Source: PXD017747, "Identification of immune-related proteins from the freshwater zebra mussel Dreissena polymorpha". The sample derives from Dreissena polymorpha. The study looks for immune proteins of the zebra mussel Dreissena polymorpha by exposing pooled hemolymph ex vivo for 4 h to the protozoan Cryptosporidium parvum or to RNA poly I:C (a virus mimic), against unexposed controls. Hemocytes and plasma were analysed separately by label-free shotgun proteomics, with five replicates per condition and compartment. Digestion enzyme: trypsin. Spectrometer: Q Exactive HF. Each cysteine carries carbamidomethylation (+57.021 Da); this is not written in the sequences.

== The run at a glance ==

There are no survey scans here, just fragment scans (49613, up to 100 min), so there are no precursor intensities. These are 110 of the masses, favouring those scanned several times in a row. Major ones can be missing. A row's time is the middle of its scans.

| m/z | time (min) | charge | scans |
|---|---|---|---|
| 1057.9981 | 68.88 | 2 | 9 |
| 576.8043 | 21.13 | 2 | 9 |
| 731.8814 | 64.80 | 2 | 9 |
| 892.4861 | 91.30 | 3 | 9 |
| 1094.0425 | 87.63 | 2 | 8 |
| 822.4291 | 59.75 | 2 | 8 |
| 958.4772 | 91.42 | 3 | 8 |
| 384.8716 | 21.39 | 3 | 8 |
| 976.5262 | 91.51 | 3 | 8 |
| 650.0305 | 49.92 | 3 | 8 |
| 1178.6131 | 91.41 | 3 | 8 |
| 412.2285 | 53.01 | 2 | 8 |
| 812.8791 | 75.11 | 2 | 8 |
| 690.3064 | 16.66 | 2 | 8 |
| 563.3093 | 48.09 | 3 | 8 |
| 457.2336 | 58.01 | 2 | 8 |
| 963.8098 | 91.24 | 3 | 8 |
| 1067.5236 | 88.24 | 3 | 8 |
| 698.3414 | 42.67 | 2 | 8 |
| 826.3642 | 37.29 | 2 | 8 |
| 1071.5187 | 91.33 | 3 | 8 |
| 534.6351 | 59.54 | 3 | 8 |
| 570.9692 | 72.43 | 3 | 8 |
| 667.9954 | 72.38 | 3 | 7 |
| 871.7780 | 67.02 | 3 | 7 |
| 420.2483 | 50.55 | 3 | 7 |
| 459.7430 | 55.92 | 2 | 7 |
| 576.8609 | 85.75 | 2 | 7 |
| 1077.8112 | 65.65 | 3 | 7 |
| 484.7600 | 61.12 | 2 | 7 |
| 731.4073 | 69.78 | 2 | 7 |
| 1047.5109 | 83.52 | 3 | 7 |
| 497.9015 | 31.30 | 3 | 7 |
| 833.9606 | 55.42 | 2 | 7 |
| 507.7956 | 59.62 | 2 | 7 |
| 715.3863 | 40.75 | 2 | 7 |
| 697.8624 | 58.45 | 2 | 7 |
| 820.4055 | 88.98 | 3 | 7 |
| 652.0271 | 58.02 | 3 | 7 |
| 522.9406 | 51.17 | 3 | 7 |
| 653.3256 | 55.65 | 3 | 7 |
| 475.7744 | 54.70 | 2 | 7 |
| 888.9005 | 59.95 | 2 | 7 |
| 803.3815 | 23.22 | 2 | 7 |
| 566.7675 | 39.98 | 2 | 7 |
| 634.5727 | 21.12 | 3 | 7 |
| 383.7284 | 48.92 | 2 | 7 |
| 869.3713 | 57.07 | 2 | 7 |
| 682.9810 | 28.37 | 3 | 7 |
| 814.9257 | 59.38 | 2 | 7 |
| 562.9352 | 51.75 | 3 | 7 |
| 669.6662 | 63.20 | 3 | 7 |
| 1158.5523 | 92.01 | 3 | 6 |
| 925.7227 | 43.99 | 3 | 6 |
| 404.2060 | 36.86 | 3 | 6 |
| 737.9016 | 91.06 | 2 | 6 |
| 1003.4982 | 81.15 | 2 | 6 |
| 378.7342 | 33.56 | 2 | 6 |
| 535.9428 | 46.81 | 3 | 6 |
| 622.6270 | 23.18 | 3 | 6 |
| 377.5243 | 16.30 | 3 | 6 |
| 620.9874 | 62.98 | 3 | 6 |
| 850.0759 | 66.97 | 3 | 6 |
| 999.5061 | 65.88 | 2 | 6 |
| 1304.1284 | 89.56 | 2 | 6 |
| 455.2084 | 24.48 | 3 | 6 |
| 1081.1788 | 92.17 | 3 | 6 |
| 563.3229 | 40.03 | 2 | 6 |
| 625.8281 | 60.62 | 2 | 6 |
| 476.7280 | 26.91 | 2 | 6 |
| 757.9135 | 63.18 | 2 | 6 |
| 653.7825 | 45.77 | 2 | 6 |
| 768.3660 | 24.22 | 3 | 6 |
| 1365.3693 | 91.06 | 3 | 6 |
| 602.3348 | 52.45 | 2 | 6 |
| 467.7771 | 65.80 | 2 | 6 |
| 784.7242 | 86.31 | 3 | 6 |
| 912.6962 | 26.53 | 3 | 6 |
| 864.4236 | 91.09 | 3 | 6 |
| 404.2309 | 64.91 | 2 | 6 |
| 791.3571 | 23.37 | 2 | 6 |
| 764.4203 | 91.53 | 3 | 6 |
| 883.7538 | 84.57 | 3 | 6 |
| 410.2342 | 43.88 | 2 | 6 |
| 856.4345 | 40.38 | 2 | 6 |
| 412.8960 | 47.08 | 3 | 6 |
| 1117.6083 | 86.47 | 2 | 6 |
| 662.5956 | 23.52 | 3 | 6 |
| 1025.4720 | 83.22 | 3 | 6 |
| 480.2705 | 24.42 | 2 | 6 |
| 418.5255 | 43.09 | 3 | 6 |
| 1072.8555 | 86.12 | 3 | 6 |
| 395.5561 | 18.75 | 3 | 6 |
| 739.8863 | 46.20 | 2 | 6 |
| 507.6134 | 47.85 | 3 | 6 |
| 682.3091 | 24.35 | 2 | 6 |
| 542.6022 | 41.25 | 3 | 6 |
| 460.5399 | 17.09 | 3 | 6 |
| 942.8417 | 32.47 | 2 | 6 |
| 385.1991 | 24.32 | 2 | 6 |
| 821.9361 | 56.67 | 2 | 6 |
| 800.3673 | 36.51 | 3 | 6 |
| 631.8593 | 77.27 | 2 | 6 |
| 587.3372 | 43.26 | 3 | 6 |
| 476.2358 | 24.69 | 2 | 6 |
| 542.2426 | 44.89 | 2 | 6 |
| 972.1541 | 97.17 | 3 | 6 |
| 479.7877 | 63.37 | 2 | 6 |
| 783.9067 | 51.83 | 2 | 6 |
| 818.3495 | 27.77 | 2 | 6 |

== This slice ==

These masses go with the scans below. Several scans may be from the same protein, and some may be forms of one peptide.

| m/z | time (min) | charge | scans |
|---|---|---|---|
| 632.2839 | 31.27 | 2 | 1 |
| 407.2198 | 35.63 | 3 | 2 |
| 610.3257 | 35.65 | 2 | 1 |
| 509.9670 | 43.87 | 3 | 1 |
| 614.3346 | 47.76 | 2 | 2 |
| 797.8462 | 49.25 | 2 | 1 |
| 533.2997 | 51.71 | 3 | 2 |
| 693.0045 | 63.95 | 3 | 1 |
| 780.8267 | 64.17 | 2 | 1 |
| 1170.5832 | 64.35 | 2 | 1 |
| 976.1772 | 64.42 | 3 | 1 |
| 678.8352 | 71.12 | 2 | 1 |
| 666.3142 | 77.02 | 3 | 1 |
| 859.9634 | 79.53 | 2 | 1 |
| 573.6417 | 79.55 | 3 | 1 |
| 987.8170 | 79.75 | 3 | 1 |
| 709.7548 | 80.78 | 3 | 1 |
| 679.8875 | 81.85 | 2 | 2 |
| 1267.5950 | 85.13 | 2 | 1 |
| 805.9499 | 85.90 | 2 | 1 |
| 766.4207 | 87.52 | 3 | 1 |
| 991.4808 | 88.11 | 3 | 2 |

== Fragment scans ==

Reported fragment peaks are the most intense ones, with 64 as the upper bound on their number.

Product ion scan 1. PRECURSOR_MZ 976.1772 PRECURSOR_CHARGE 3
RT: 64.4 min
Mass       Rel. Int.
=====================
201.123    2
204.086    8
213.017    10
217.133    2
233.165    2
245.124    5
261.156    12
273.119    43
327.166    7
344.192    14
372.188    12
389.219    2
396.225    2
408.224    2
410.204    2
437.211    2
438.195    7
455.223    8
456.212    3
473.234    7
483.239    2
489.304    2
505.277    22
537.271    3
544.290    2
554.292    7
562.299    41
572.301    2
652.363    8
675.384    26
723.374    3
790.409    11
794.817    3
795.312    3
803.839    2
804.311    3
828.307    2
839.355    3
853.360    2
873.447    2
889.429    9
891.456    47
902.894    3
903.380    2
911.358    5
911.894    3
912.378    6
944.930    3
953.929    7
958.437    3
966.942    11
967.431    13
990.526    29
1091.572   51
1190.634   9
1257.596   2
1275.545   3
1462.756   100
Top hit: unassigned

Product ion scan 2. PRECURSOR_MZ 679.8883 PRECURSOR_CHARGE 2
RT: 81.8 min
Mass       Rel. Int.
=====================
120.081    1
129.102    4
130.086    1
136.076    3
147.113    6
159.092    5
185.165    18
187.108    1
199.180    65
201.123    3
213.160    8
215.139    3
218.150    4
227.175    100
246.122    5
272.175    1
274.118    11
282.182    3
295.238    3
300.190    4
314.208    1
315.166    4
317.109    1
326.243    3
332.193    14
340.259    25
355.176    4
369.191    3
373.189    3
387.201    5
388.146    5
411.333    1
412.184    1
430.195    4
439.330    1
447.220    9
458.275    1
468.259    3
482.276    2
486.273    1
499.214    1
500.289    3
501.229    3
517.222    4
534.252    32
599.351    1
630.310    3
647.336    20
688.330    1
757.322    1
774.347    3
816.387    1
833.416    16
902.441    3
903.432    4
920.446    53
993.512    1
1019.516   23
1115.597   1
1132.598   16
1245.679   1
Top hit: LLLVSWISDNAK
How sure: 99%
Source protein: ADF-H domain-containing protein (DPMN_093834, A0A9D4R1D6)
Peak assignments:
- 227.175: b2
- 199.180: a2
- 920.446: y8
- 534.252: y5
- 340.259: b3
- 1019.516: y9
- 647.336: y6
- 185.165: internal LV-28
- 833.416: y7
- 1132.598: y10
- 332.193: y3
- 274.118: internal SW
- 447.220: y4
- 213.160: internal LV
- 147.113: y1
- 159.092: Imm-W
- 388.146: internal SDNA
- 387.201: internal SWI
- 246.122: internal SW-28
- 517.222: y5-17
- 430.195: y4-17
- 129.102: y1-18
- 218.150: y2
- 300.190: internal LVS
- 315.166: y3-17
- 355.176: internal VSW-18
- 326.243: internal LLV
- 902.441: y8-18
- 369.191: internal SWI-18
- 201.123: y2-17
- 373.189: internal VSW
- 630.310: y6-17
- 282.182: internal LVS-18
- 317.109: internal SDN
- 1245.679: y11
- 486.273: internal LVSW
- 130.086: y1-17
- 411.333: a4
- 187.108: internal VS
- 439.330: b4
- 816.387: y7-17

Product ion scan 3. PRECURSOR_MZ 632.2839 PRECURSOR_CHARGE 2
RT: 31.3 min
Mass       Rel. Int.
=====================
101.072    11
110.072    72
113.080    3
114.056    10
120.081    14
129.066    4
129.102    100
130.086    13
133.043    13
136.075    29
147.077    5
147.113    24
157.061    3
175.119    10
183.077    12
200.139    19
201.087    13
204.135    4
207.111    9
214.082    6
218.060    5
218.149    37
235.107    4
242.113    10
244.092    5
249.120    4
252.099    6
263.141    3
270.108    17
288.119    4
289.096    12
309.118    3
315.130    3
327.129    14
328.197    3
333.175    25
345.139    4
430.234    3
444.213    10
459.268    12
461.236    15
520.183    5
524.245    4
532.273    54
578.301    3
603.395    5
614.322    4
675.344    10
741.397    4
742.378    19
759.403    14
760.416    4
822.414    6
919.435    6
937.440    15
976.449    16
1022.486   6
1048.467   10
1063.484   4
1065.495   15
Top hit: (ac)-ASSGCQVAQDAK
How sure: 99%
Source protein: ADF-H domain-containing protein (DPMN_093834, A0A9D4R1D6)
Peak assignments:
- 129.102: y1-18
- 532.273: y5
- 218.149: y2
- 333.175: y3
- 147.113: y1
- 742.378: y7-17
- 200.139: y2-18
- 270.108: b3-18
- 976.449: y9
- 461.236: y4
- 759.403: y7
- 327.129: b4-18
- 130.086: y1-17
- 133.043: Imm-C(cam)
- 201.087: b2
- 183.077: b2-18
- 289.096: internal CQ
- 101.072: Imm-Q
- 444.213: y4-17
- 114.056: b1
- 919.435: y8
- 218.060: internal GC
- 244.092: internal QD
- 1063.484: y10
- 345.139: b4
- 614.322: y6-17
- 741.397: y7-18
- 288.119: b3
- 315.130: internal AQD

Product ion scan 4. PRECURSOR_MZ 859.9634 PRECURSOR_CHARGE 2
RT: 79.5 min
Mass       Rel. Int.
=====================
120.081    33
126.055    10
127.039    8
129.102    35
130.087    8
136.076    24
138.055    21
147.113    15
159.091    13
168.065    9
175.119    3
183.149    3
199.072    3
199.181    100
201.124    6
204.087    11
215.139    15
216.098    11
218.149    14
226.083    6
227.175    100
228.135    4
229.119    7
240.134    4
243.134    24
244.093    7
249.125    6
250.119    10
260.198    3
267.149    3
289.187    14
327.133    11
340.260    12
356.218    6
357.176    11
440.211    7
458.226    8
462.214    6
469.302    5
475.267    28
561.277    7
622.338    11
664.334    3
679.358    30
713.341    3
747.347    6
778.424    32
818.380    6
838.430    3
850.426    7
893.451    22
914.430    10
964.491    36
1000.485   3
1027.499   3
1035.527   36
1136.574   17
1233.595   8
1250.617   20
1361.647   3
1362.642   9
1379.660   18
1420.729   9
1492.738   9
Top hit: LIIENTAADVGFWAAK
How sure: 99%
Source protein: Glucosamine-6-phosphate isomerase (DPMN_115620, A0A9D4QTI7)
Peak assignments:
- 227.175: b2
- 199.181: a2
- 964.491: y9
- 1035.527: y10
- 129.102: y1-18
- 120.081: Imm-F
- 778.424: y7
- 679.358: y6
- 475.267: y4
- 243.134: internal IE
- 893.451: y8
- 1250.617: y12
- 1379.660: y13
- 1136.574: y11
- 215.139: internal IE-28
- 147.113: y1
- 218.149: y2
- 289.187: y3
- 159.091: Imm-W
- 340.260: b3
- 216.098: internal NT
- 357.176: internal IEN
- 622.338: y5
- 1362.642: y13-17
- 1492.738: y14
- 130.087: y1-17
- 1233.595: y12-17
- 458.226: internal IENT
- 244.093: internal EN
- 226.083: internal EN-18
- 356.218: internal IIE
- 201.124: y2-17
- 462.214: internal GFWA
- 469.302: b4
- 1361.647: y13-18

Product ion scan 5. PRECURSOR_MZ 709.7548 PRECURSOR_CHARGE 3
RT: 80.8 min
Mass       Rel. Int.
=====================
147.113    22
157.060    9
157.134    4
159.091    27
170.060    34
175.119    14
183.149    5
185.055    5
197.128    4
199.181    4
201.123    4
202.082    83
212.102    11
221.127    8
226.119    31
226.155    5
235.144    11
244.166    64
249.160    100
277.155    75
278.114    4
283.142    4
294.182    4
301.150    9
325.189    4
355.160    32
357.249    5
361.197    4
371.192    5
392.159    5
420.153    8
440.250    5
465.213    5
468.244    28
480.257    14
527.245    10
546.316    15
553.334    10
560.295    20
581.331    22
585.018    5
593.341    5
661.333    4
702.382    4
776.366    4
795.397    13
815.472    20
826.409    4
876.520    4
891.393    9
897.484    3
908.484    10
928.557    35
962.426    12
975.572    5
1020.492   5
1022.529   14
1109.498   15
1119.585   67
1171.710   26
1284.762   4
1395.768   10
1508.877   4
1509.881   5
Top hit: LYVPQELLPVYKDVIIPK
How sure: 90%
Source protein: Pyridoxal kinase (DPMN_013204, A0A9D4S1M7)
Peak assignments:
- 249.160: a2
- 277.155: b2
- 244.166: y2
- 355.160: internal PQE
- 468.244: internal PQEL
- 1171.710: y10
- 581.331: internal PQELL
- 147.113: y1
- 371.192: internal QEL
- 226.155: y2-18
- 1509.881: y13-17
- 357.249: y3
- 702.382: internal PVYKDV
- 876.520: y15^2
- 325.189: internal VPQ

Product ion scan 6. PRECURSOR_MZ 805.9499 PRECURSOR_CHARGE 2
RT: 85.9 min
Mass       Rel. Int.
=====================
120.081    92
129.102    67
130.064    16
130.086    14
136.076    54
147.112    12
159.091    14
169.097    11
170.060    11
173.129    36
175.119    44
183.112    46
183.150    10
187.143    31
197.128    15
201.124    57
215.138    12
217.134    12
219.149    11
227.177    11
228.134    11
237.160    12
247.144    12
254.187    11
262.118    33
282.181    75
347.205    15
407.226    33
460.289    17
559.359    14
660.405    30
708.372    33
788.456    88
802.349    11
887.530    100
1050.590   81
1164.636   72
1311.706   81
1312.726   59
Top hit: VTVFNYVQTVLTAR
How sure: 75%
Other possibilities: something else (25%)
Peak assignments:
- 887.530: y8
- 120.081: Imm-F
- 788.456: y7
- 1311.706: y11
- 1050.590: y9
- 282.181: b3-18
- 1164.636: y10
- 201.124: b2
- 136.076: Imm-Y
- 183.112: b2-18
- 175.119: y1
- 173.129: a2
- 262.118: internal FN
- 187.143: internal LT-28
- 660.405: y6
- 460.289: y4
- 197.128: internal LT-18
- 347.205: y3
- 559.359: y5
- 247.144: internal VF
- 215.138: internal LT
- 219.149: internal VF-28
- 228.134: internal VQ

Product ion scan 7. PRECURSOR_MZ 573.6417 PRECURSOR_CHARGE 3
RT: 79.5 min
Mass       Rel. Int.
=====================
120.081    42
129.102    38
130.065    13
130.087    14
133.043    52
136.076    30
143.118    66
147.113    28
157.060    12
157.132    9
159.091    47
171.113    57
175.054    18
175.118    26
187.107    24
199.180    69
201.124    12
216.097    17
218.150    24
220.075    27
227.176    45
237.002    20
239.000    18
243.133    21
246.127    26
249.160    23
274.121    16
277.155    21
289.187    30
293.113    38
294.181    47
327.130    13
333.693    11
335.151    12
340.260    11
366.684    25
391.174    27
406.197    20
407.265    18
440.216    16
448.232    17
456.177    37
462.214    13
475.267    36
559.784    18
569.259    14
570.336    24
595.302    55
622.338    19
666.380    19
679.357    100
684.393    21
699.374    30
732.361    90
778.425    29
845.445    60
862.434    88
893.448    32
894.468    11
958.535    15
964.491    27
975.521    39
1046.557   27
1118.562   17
Same neutral mass as scan 4, at another charge and at about the same time. Recurring here: scan 4's y2, y3, y4, y5, y6, y7, y8 and y9.
Top hit: LIIENTAADVGFWAAK
How sure: 99%
Source protein: Glucosamine-6-phosphate isomerase (DPMN_115620, A0A9D4QTI7)
Peak assignments:
- 679.357: y6
- 199.180: a2
- 159.091: Imm-W
- 227.176: b2
- 120.081: Imm-F
- 129.102: y1-18
- 475.267: y4
- 893.448: y8
- 289.187: y3
- 778.425: y7
- 147.113: y1
- 964.491: y9
- 391.174: internal GFW
- 218.150: y2
- 684.393: b6
- 622.338: y5
- 666.380: b6-18
- 559.784: y11-18^2
- 1118.562: y11-18
- 130.087: y1-17
- 462.214: internal GFWA
- 201.124: y2-17
- 340.260: b3

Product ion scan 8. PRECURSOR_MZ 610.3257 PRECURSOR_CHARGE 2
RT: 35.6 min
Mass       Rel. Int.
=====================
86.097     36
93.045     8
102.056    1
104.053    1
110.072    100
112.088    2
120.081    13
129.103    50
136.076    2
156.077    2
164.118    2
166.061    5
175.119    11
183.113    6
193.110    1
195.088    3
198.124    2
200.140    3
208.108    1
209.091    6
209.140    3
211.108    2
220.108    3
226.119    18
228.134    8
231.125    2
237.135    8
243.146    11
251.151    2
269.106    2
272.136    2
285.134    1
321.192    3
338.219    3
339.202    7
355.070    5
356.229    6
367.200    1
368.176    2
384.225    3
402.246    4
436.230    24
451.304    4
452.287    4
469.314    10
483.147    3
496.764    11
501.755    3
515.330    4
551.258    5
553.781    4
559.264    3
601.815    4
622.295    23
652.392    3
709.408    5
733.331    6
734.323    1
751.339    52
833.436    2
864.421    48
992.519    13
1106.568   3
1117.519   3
Top hit: INKLEADFNR
How sure: 99%
Source protein: C-type lectin domain-containing protein (DPMN_100975, A0A9D4LGP6)
Peak assignments:
- 751.339: y6
- 864.421: y7
- 86.097: Imm-L/I
- 436.230: y3
- 622.295: y5
- 992.519: y8
- 120.081: Imm-F
- 175.119: y1
- 243.146: internal NK
- 496.764: y8^2
- 469.314: b4
- 228.134: b2
- 339.202: b3-17
- 356.229: b3
- 733.331: y6-18
- 551.258: y4
- 553.781: y9^2
- 452.287: b4-17
- 451.304: b4-18
- 601.815: precursor-17^2
- 338.219: b3-18
- 1106.568: y9
- 200.140: a2
- 211.108: b2-17
- 272.136: y2-17
- 112.088: Imm-R-17
- 102.056: Imm-E

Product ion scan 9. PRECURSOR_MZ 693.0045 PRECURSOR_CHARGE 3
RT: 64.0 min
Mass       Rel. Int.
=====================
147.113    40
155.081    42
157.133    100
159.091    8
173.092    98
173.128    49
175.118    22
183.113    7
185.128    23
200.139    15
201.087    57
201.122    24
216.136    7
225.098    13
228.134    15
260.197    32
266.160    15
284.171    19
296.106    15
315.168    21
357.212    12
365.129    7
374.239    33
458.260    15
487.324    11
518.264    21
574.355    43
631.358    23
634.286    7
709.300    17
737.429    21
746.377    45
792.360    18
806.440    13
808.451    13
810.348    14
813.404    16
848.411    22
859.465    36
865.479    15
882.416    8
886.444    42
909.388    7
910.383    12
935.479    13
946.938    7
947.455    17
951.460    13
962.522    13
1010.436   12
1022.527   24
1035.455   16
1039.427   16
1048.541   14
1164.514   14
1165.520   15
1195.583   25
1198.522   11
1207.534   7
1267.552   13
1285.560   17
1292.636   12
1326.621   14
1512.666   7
Top hit: AIEGGVSHMFTVSAFQMHK
How sure: 90%
Source protein: Glucosamine-6-phosphate isomerase (DPMN_115620, A0A9D4QTI7)
Peak assignments:
- 157.133: a2
- 147.113: y1
- 1195.583: y10
- 185.128: b2
- 848.411: y7
- 284.171: y2
- 266.160: y2-18
- 1326.621: y11
- 1048.541: y9
- 882.416: b9
- 946.938: y17^2
Likely also present: SLKEISKEDLEANFDVIK/3 at m/z 693.37, with b2 201.122, y2 260.197, b4 458.260, y7 806.440, y8 935.479, y11 1292.636

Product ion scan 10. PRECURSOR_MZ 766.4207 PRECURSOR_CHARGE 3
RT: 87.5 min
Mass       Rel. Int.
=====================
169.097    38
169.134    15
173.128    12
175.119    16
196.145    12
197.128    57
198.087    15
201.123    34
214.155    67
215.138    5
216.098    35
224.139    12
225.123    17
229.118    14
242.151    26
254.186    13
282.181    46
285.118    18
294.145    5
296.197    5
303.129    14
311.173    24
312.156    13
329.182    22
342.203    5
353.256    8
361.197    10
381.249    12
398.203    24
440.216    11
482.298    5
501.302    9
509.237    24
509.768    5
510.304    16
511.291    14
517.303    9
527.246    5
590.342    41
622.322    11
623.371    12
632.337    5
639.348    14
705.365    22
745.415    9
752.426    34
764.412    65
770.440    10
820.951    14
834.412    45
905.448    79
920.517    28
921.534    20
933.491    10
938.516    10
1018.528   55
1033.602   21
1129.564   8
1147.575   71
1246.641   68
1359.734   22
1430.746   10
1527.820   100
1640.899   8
Top hit: QLSQSLLPAIVELAEDTKWR
How sure: 99%
Source protein: Phosphatase PP2A regulatory subunit A/Splicing factor 3B subunit 1-like HEAT repeat domain-containing protein (DPMN_058194, A0A9D4C1Q3)
Peak assignments:
- 1527.820: y13
- 905.448: y7
- 1147.575: y9
- 1246.641: y10
- 214.155: a2
- 764.412: y13^2
- 1018.528: y8
- 282.181: internal LPA
- 834.412: y6
- 590.342: y4
- 169.097: internal PA
- 216.098: internal SQ
- 201.123: internal LS
- 752.426: b7-18
- 920.517: b9-18
- 242.151: b2
- 311.173: b3-18
- 705.365: y5
- 329.182: b3
- 1359.734: y11
- 1033.602: b10-18
- 285.118: internal SQS-18
- 225.123: b2-17
- 175.119: y1
- 198.087: internal SQ-18
- 229.118: internal VE
- 639.348: b6-18
- 303.129: internal SQS
- 820.951: y14^2
- 312.156: b3-17
- 224.139: b2-18
- 381.249: internal PAIV
- 173.128: internal LS-28
- 440.216: b4-17
- 1430.746: y12
- 361.197: y2
- 938.516: b9
- 770.440: b7
- 1129.564: y9-18
- 1640.899: y14
- 342.203: internal IVE
- 509.768: y8^2
- 527.246: b5-17

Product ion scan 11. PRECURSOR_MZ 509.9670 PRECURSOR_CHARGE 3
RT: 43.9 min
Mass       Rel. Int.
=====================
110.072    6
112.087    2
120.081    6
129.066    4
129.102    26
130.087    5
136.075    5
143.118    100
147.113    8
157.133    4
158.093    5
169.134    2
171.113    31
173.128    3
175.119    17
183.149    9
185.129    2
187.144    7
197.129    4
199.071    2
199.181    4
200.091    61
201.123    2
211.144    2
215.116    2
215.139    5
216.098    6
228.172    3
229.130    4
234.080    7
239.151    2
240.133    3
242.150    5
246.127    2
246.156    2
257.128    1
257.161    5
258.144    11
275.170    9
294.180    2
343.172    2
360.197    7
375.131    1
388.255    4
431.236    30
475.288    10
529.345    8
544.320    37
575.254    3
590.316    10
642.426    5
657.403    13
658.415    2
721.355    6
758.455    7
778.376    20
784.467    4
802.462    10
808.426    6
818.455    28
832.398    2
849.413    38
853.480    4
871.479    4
Top hit: VKTLAQETIIANAR
How sure: 99%
Source protein: Glucosamine-6-phosphate isomerase (DPMN_115620, A0A9D4QTI7)
Peak assignments:
- 544.320: y5
- 431.236: y4
- 175.119: y1
- 657.403: y6
- 360.197: y3
- 758.455: y7
- 158.093: y1-17
- 229.130: y2-17
- 853.480: b8-18
- 871.479: b8
- 228.172: b2
- 246.156: y2
- 343.172: y3-17
- 112.087: Imm-R-17
- 211.144: b2-17

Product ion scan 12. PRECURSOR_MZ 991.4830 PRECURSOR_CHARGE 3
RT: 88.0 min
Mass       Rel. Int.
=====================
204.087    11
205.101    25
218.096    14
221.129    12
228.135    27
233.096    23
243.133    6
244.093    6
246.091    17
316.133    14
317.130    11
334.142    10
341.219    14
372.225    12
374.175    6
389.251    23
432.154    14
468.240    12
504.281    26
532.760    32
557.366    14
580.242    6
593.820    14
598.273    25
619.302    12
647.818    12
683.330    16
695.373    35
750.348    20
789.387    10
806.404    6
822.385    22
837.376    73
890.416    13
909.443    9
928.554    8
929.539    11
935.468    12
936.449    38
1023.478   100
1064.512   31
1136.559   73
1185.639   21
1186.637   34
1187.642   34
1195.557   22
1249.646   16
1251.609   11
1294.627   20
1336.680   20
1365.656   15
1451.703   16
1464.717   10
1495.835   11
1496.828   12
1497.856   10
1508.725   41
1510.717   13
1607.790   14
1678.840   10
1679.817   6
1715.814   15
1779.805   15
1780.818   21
Top hit: unidentified

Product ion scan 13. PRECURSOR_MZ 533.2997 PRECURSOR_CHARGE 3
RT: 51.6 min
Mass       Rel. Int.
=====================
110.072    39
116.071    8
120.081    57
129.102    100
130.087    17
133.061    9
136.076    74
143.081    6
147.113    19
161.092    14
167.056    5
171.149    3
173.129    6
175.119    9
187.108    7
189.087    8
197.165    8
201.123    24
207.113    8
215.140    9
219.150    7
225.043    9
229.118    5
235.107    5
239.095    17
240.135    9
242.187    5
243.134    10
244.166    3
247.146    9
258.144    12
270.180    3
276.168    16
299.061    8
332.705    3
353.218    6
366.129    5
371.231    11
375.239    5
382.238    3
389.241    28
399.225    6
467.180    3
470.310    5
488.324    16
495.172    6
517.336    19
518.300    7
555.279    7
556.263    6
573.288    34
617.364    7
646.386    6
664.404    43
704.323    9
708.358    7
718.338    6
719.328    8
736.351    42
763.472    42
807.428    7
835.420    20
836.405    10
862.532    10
Top hit: KLESDYVVFKIEK
How sure: 99%
Source protein: ADF-H domain-containing protein (DPMN_093834, A0A9D4R1D6)
Peak assignments:
- 129.102: y1-18
- 136.076: Imm-Y
- 120.081: Imm-F
- 664.404: y5
- 736.351: b6
- 763.472: y6
- 573.288: b5
- 389.241: y3
- 835.420: b7
- 517.336: y4
- 147.113: y1
- 130.087: y1-17
- 276.168: internal FK
- 488.324: internal VFKI
- 258.144: y2-18
- 371.231: b3
- 243.134: internal LE
- 862.532: y7
- 215.140: internal LE-28
- 247.146: internal VF
- 719.328: b6-17
- 555.279: b5-18
- 219.150: internal VF-28
- 708.358: a6
- 807.428: a7
- 518.300: internal FKIE
- 556.263: b5-17
- 353.218: b3-18
- 646.386: y5-18
- 495.172: internal ESDY
- 718.338: b6-18
- 375.239: internal VFK
- 366.129: internal SDY
- 242.187: b2
- 382.238: y6^2
- 332.705: y5^2

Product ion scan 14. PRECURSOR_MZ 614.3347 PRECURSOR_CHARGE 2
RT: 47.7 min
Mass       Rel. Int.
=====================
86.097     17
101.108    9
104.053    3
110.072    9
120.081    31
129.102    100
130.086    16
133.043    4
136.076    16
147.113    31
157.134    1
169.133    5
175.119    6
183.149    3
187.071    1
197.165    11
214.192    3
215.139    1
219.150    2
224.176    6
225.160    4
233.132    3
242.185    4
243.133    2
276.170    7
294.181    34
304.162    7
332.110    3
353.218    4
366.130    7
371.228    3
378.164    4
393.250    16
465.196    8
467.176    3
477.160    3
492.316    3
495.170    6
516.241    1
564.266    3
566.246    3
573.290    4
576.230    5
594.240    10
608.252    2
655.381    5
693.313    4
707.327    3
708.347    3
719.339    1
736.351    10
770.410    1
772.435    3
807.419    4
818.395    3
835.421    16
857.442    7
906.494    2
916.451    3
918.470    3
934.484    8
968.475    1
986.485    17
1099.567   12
Relative to scan 13, this peptide measures about 370.22 Da lighter. Recurring here: scan 13's b2, b3, b5, b6, b7 and y1. Shifted by that mass: that scan's y5 to 294.181 (y2 here), y6 to 393.250 (y3 here), y7 to 492.316 (y4 here).
Top hit: KLESDYVVFK
How sure: 99%
Source protein: ADF-H domain-containing protein (DPMN_093834, A0A9D4R1D6)
Peak assignments:
- 129.102: y1-18
- 294.181: y2
- 147.113: y1
- 120.081: Imm-F
- 986.485: y8
- 86.097: Imm-L/I
- 130.086: y1-17
- 393.250: y3
- 136.076: Imm-Y
- 835.421: b7
- 1099.567: y9
- 736.351: b6
- 101.108: a1
- 465.196: internal SDYV
- 934.484: b8
- 366.130: internal SDY
- 857.442: y7
- 276.170: y2-18
- 495.170: internal ESDY
- 224.176: b2-18
- 655.381: y5
- 573.290: b5
- 353.218: b3-18
- 807.419: a7
- 242.185: b2
- 378.164: internal DYV
- 225.160: b2-17
- 332.110: internal ESD
- 492.316: y4
- 371.228: b3
- 818.395: b7-17
- 214.192: a2
- 243.133: internal LE
- 906.494: a8
- 215.139: internal LE-28
- 968.475: y8-18
- 770.410: y6

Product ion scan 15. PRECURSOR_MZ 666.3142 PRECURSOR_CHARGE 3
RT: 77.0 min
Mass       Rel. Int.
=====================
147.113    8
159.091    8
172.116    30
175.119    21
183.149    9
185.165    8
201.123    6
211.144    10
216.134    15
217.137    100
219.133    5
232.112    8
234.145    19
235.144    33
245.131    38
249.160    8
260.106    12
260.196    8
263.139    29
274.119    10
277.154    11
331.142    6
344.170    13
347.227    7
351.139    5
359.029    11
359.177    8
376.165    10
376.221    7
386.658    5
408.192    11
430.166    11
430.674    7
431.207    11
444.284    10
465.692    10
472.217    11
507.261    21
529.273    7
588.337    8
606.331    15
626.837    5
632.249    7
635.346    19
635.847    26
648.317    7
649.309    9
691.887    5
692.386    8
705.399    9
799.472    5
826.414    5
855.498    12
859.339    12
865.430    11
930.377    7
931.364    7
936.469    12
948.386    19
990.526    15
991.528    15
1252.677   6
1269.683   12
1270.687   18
Top hit: CPPYNSASALACVVCSKI
How sure: 99%
Source protein: Uncharacterized protein (DPMN_096613, A0A9D4LA69)
Peak assignments:
- 245.131: y4-18^2
- 507.261: y4
- 948.386: b9
- 606.331: y5
- 936.469: y8
- 859.339: b8-18
- 865.430: y7
- 472.217: internal PPYN
- 376.165: internal CSK
- 705.399: y6
- 359.177: internal CVV
- 260.196: y2
- 347.227: y3
- 930.377: b9-18
- 931.364: b9-17
- 632.249: b5
- 331.142: internal ACV

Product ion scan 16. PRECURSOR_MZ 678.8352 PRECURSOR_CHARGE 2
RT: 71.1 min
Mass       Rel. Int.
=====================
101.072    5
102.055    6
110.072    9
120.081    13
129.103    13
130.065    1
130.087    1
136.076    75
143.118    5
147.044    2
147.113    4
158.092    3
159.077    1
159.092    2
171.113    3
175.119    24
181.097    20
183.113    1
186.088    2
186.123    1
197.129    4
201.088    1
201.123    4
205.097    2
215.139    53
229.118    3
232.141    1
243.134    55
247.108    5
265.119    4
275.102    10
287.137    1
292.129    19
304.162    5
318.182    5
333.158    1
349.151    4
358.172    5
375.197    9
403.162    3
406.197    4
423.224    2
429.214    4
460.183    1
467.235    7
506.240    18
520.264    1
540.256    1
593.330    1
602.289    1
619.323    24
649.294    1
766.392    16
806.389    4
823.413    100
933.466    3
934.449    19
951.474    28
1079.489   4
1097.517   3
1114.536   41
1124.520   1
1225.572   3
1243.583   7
Top hit: LEYQGFLMAER
How sure: 99%
Source protein: Uncharacterized protein (DPMN_096613, A0A9D4LA69)
Peak assignments:
- 823.413: y7
- 136.076: Imm-Y
- 243.134: b2
- 215.139: a2
- 1114.536: y9
- 951.474: y8
- 619.323: y5
- 175.119: y1
- 292.129: internal YQ
- 934.449: y8-17
- 506.240: y4
- 766.392: y6
- 120.081: Imm-F
- 375.197: y3
- 1243.583: y10
- 467.235: y8-18^2
- 102.055: Imm-E
- 318.182: internal GFL
- 101.072: Imm-Q
- 304.162: y2
- 358.172: y3-17
- 349.151: internal YQG
- 406.197: b3
- 806.389: y7-17
- 1225.572: y10-18
- 933.466: y8-18
- 1097.517: y9-17
- 158.092: y1-17
- 205.097: internal GF
- 186.088: internal QG
- 333.158: internal QGF
- 201.088: internal AE
- 287.137: y2-17

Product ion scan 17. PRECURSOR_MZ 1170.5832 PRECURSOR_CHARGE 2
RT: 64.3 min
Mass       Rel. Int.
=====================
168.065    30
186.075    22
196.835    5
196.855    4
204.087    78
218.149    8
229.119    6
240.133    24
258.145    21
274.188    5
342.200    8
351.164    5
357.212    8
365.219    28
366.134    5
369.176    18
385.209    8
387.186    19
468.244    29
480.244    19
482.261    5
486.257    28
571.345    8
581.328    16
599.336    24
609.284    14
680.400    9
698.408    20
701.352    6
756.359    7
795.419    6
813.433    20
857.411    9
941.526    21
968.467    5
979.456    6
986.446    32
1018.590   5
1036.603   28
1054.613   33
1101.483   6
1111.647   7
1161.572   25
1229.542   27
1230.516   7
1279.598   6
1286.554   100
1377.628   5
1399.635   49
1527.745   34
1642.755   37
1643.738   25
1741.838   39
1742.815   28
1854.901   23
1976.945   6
Top hit: EKEVIVDKIGGADETFEDFAK
How sure: 99%
Source protein: ADF-H domain-containing protein (DPMN_093834, A0A9D4R1D6)
Peak assignments:
- 1286.554: y12
- 1399.635: y13
- 1741.838: y16
- 1642.755: y15
- 1527.745: y14
- 1054.613: b9
- 986.446: y8
- 468.244: b4-18
- 365.219: y3
- 1036.603: b9-18
- 486.257: b4
- 1229.542: y11
- 1161.572: precursor-18^2
- 599.336: b5
- 240.133: b2-18
- 1854.901: y17
- 941.526: b8
- 258.145: b2
- 698.408: b6
- 813.433: b7
- 387.186: b3
- 480.244: y4
- 369.176: b3-18
- 581.328: b5-18
- 609.284: y5
- 857.411: y7
- 680.400: b6-18
- 342.200: internal EVI
- 571.345: a5
- 357.212: internal KEV
- 218.149: y2
- 756.359: y6
- 1111.647: b10
- 795.419: b7-18
- 979.456: b18-18^2
- 1101.483: y9
- 229.119: internal EV

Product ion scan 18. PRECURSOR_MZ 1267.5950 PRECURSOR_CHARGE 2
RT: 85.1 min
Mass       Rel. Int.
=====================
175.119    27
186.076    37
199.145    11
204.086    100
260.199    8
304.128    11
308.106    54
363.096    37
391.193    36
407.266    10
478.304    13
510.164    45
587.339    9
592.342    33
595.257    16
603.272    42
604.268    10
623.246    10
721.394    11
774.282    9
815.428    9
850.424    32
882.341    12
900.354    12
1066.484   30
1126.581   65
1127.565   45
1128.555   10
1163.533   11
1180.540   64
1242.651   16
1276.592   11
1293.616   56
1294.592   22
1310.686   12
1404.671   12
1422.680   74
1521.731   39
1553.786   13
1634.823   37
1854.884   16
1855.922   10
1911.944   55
Top hit: FCSDIGGYLVEINSEEENAFIK
How sure: 99%
Source protein: C-type lectin domain-containing protein (DPMN_100975, A0A9D4LGP6)
Peak assignments:
- 1422.680: y12
- 1180.540: y10
- 1293.616: y11
- 1911.944: y17
- 308.106: b2
- 510.164: b4
- 1521.731: y13
- 363.096: internal CSD
- 1634.823: y14
- 391.193: internal IGGY
- 592.342: y5
- 850.424: y7
- 1854.884: y16
- 595.257: a5
- 478.304: y4
- 900.354: b8
- 1404.671: y12-18
- 882.341: b8-18
- 1276.592: y11-17
- 1163.533: y10-17
- 721.394: y6
- 407.266: y3
- 623.246: b5
- 260.199: y2

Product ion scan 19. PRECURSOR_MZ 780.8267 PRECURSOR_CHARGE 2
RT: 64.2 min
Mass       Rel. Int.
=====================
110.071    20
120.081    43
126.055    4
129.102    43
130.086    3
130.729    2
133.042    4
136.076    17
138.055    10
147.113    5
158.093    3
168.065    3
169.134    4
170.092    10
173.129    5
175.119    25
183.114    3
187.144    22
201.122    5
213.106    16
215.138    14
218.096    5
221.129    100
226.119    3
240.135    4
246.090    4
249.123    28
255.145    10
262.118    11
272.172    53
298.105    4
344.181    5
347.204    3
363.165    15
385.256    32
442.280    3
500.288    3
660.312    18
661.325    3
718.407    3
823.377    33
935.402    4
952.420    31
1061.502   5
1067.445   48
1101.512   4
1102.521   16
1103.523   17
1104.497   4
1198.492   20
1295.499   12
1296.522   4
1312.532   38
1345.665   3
Top hit: TFNMDEYCDIPR
How sure: 99%
Source protein: Glucosamine-6-phosphate isomerase (DPMN_115620, A0A9D4QTI7)
Peak assignments:
- 221.129: a2
- 272.172: y2
- 1067.445: y8
- 120.081: Imm-F
- 1312.532: y10
- 823.377: y6
- 385.256: y3
- 952.420: y7
- 249.123: b2
- 175.119: y1
- 1198.492: y9
- 660.312: y5
- 136.076: Imm-Y
- 363.165: b3
- 1295.499: y10-17
- 262.118: internal FN
- 255.145: y2-17
- 218.096: internal NM-28
- 133.042: Imm-C(cam)
- 246.090: internal NM
- 935.402: y7-17
- 500.288: y4
- 158.093: y1-17

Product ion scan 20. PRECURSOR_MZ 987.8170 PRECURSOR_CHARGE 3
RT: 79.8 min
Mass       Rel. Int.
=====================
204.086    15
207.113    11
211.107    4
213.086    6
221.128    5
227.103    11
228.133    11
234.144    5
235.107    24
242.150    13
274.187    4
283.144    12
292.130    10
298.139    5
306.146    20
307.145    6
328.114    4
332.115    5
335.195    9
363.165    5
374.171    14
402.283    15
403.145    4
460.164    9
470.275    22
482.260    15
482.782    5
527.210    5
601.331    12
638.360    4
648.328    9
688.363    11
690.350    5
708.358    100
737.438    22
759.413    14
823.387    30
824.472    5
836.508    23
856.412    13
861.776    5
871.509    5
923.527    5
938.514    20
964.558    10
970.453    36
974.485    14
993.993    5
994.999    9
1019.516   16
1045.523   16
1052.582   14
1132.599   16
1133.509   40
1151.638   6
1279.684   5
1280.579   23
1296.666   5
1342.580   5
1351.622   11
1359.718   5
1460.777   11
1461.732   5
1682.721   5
Top hit: EVSPPFKPAVVQTDDAFYFDPEFTSK
How sure: 90%
Source protein: Ribosomal protein S6 kinase (DPMN_046043, A0A9D4I1X2)
Peak assignments:
- 708.358: y6
- 1133.509: y9
- 970.453: y8
- 823.387: y7
- 1280.579: y10
- 470.275: internal PPFK
- 482.260: y4
- 1052.582: b10
- 374.171: internal PEF
- 1351.622: y11
- 460.164: internal QTDD
- 335.195: y3
- 1151.638: b11
- 298.139: b3-18
- 690.350: y6-18
- 1682.721: y14
- 234.144: y2
- 1279.684: b12
- 403.145: internal TDDA
- 211.107: b2-18

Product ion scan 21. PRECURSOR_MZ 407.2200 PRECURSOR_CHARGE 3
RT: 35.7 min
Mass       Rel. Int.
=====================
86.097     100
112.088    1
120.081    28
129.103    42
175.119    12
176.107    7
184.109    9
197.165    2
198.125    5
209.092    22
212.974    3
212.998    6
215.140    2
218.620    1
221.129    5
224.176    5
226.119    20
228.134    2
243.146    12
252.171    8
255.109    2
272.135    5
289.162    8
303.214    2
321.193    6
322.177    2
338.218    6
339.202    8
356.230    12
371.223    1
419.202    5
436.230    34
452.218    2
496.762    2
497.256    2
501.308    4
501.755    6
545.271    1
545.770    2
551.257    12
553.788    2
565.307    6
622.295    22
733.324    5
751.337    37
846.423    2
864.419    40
Same neutral mass as scan 8, in a different charge state and at about the same time. Shared peaks include that scan's y1, y3, y4, y5, y6, y7, y8^2 and y9^2.
Top hit: INKLEADFNR
How sure: 99%
Source protein: C-type lectin domain-containing protein (DPMN_100975, A0A9D4LGP6)
Peak assignments:
- 86.097: Imm-L/I
- 864.419: y7
- 751.337: y6
- 436.230: y3
- 120.081: Imm-F
- 622.295: y5
- 243.146: internal NK
- 551.257: y4
- 356.230: b3
- 175.119: y1
- 289.162: y2
- 339.202: b3-17
- 338.218: b3-18
- 733.324: y6-18
- 272.135: y2-17
- 419.202: y3-17
- 553.788: y9^2
- 496.762: y8^2
- 228.134: b2
- 545.770: y9-17^2 iso1
- 218.620: y3^2
- 112.088: Imm-R-17
- 545.271: y9-17^2

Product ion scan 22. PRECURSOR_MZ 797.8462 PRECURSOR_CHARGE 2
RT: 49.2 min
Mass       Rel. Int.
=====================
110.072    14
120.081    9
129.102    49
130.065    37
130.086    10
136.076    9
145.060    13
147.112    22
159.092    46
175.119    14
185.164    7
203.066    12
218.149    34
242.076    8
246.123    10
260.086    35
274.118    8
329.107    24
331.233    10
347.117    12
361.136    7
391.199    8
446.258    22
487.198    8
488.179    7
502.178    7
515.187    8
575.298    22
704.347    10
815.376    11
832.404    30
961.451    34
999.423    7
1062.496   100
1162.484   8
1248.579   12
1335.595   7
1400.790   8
Top hit: SGDSWTEQEEDIAK
How sure: 99%
Source protein: Dihydropteridine reductase (DPMN_164062, A0A9D4EX11)
Peak assignments:
- 1062.496: y9
- 129.102: y1-18
- 159.092: Imm-W
- 260.086: b3
- 961.451: y8
- 218.149: y2
- 832.404: y7
- 329.107: b4-18
- 147.112: y1
- 446.258: y4
- 575.298: y5
- 145.060: b2
- 1248.579: y10
- 347.117: b4
- 203.066: internal DS
- 815.376: y7-17
- 331.233: y3
- 246.123: internal SW-28
- 704.347: y6
- 130.086: y1-17
- 515.187: b5-18
- 242.076: b3-18
- 274.118: internal SW
- 1335.595: y11
- 502.178: internal QEED

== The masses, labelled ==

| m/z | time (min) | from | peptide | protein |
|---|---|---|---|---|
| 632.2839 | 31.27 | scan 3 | (ac)-ASSGCQVAQDAK | ADF-H domain-containing protein (A0A9D4R1D6) |
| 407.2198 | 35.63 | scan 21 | INKLEADFNR | C-type lectin domain-containing protein (A0A9D4LGP6) |
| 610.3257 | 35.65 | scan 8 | INKLEADFNR | C-type lectin domain-containing protein (A0A9D4LGP6) |
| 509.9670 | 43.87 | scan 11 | VKTLAQETIIANAR | Glucosamine-6-phosphate isomerase (A0A9D4QTI7) |
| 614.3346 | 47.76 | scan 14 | KLESDYVVFK | ADF-H domain-containing protein (A0A9D4R1D6) |
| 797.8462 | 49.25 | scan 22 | SGDSWTEQEEDIAK | Dihydropteridine reductase (A0A9D4EX11) |
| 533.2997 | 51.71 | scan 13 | KLESDYVVFKIEK | ADF-H domain-containing protein (A0A9D4R1D6) |
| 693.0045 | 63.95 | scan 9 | AIEGGVSHMFTVSAFQMHK | Glucosamine-6-phosphate isomerase (A0A9D4QTI7) |
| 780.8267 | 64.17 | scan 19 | TFNMDEYCDIPR | Glucosamine-6-phosphate isomerase (A0A9D4QTI7) |
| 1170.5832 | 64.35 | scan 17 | EKEVIVDKIGGADETFEDFAK | ADF-H domain-containing protein (A0A9D4R1D6) |
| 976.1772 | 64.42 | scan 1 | unknown | - |
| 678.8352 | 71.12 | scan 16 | LEYQGFLMAER | Uncharacterized protein (A0A9D4LA69) |
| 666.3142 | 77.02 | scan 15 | CPPYNSASALACVVCSKI | Uncharacterized protein (A0A9D4LA69) |
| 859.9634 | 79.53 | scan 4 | LIIENTAADVGFWAAK | Glucosamine-6-phosphate isomerase (A0A9D4QTI7) |
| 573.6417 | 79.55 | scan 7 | LIIENTAADVGFWAAK | Glucosamine-6-phosphate isomerase (A0A9D4QTI7) |
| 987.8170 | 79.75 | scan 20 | EVSPPFKPAVVQTDDAFYFDPEFTSK | Ribosomal protein S6 kinase (A0A9D4I1X2) |
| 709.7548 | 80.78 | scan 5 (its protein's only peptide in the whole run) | LYVPQELLPVYKDVIIPK | Pyridoxal kinase (A0A9D4S1M7) (rests on one peptide) |
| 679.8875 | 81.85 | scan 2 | LLLVSWISDNAK | ADF-H domain-containing protein (A0A9D4R1D6) |
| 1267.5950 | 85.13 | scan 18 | FCSDIGGYLVEINSEEENAFIK | C-type lectin domain-containing protein (A0A9D4LGP6) |
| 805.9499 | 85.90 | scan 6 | VTVFNYVQTVLTAR (uncertain) | - |
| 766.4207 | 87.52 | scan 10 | QLSQSLLPAIVELAEDTKWR | Phosphatase PP2A regulatory subunit A/Splicing factor 3B subunit 1-like HEAT repeat domain-containing protein (A0A9D4C1Q3) |
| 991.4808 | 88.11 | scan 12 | unknown | - |

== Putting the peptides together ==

- Scans 2, 3, 13, 14 and 17: 5 peptides of ADF-H domain-containing protein (DPMN_093834, A0A9D4R1D6). These scans cover residues 2-13, 23-56 and 78-89 of its 132 residues.
- Scans 4, 7, 9, 11 and 19: 4 peptides of Glucosamine-6-phosphate isomerase (DPMN_115620, A0A9D4QTI7). These scans cover residues 3-18, 68-79, 159-172 and 215-233 of its 270 residues.
- Scans 8, 18 and 21: 2 peptides of C-type lectin domain-containing protein (DPMN_100975, A0A9D4LGP6). These scans cover residues 306-315 and 379-400 of its 485 residues.
- Scans 15 and 16: 2 peptides of Uncharacterized protein (DPMN_096613, A0A9D4LA69). These scans cover residues 152-162 and 206-223 of its 223 residues.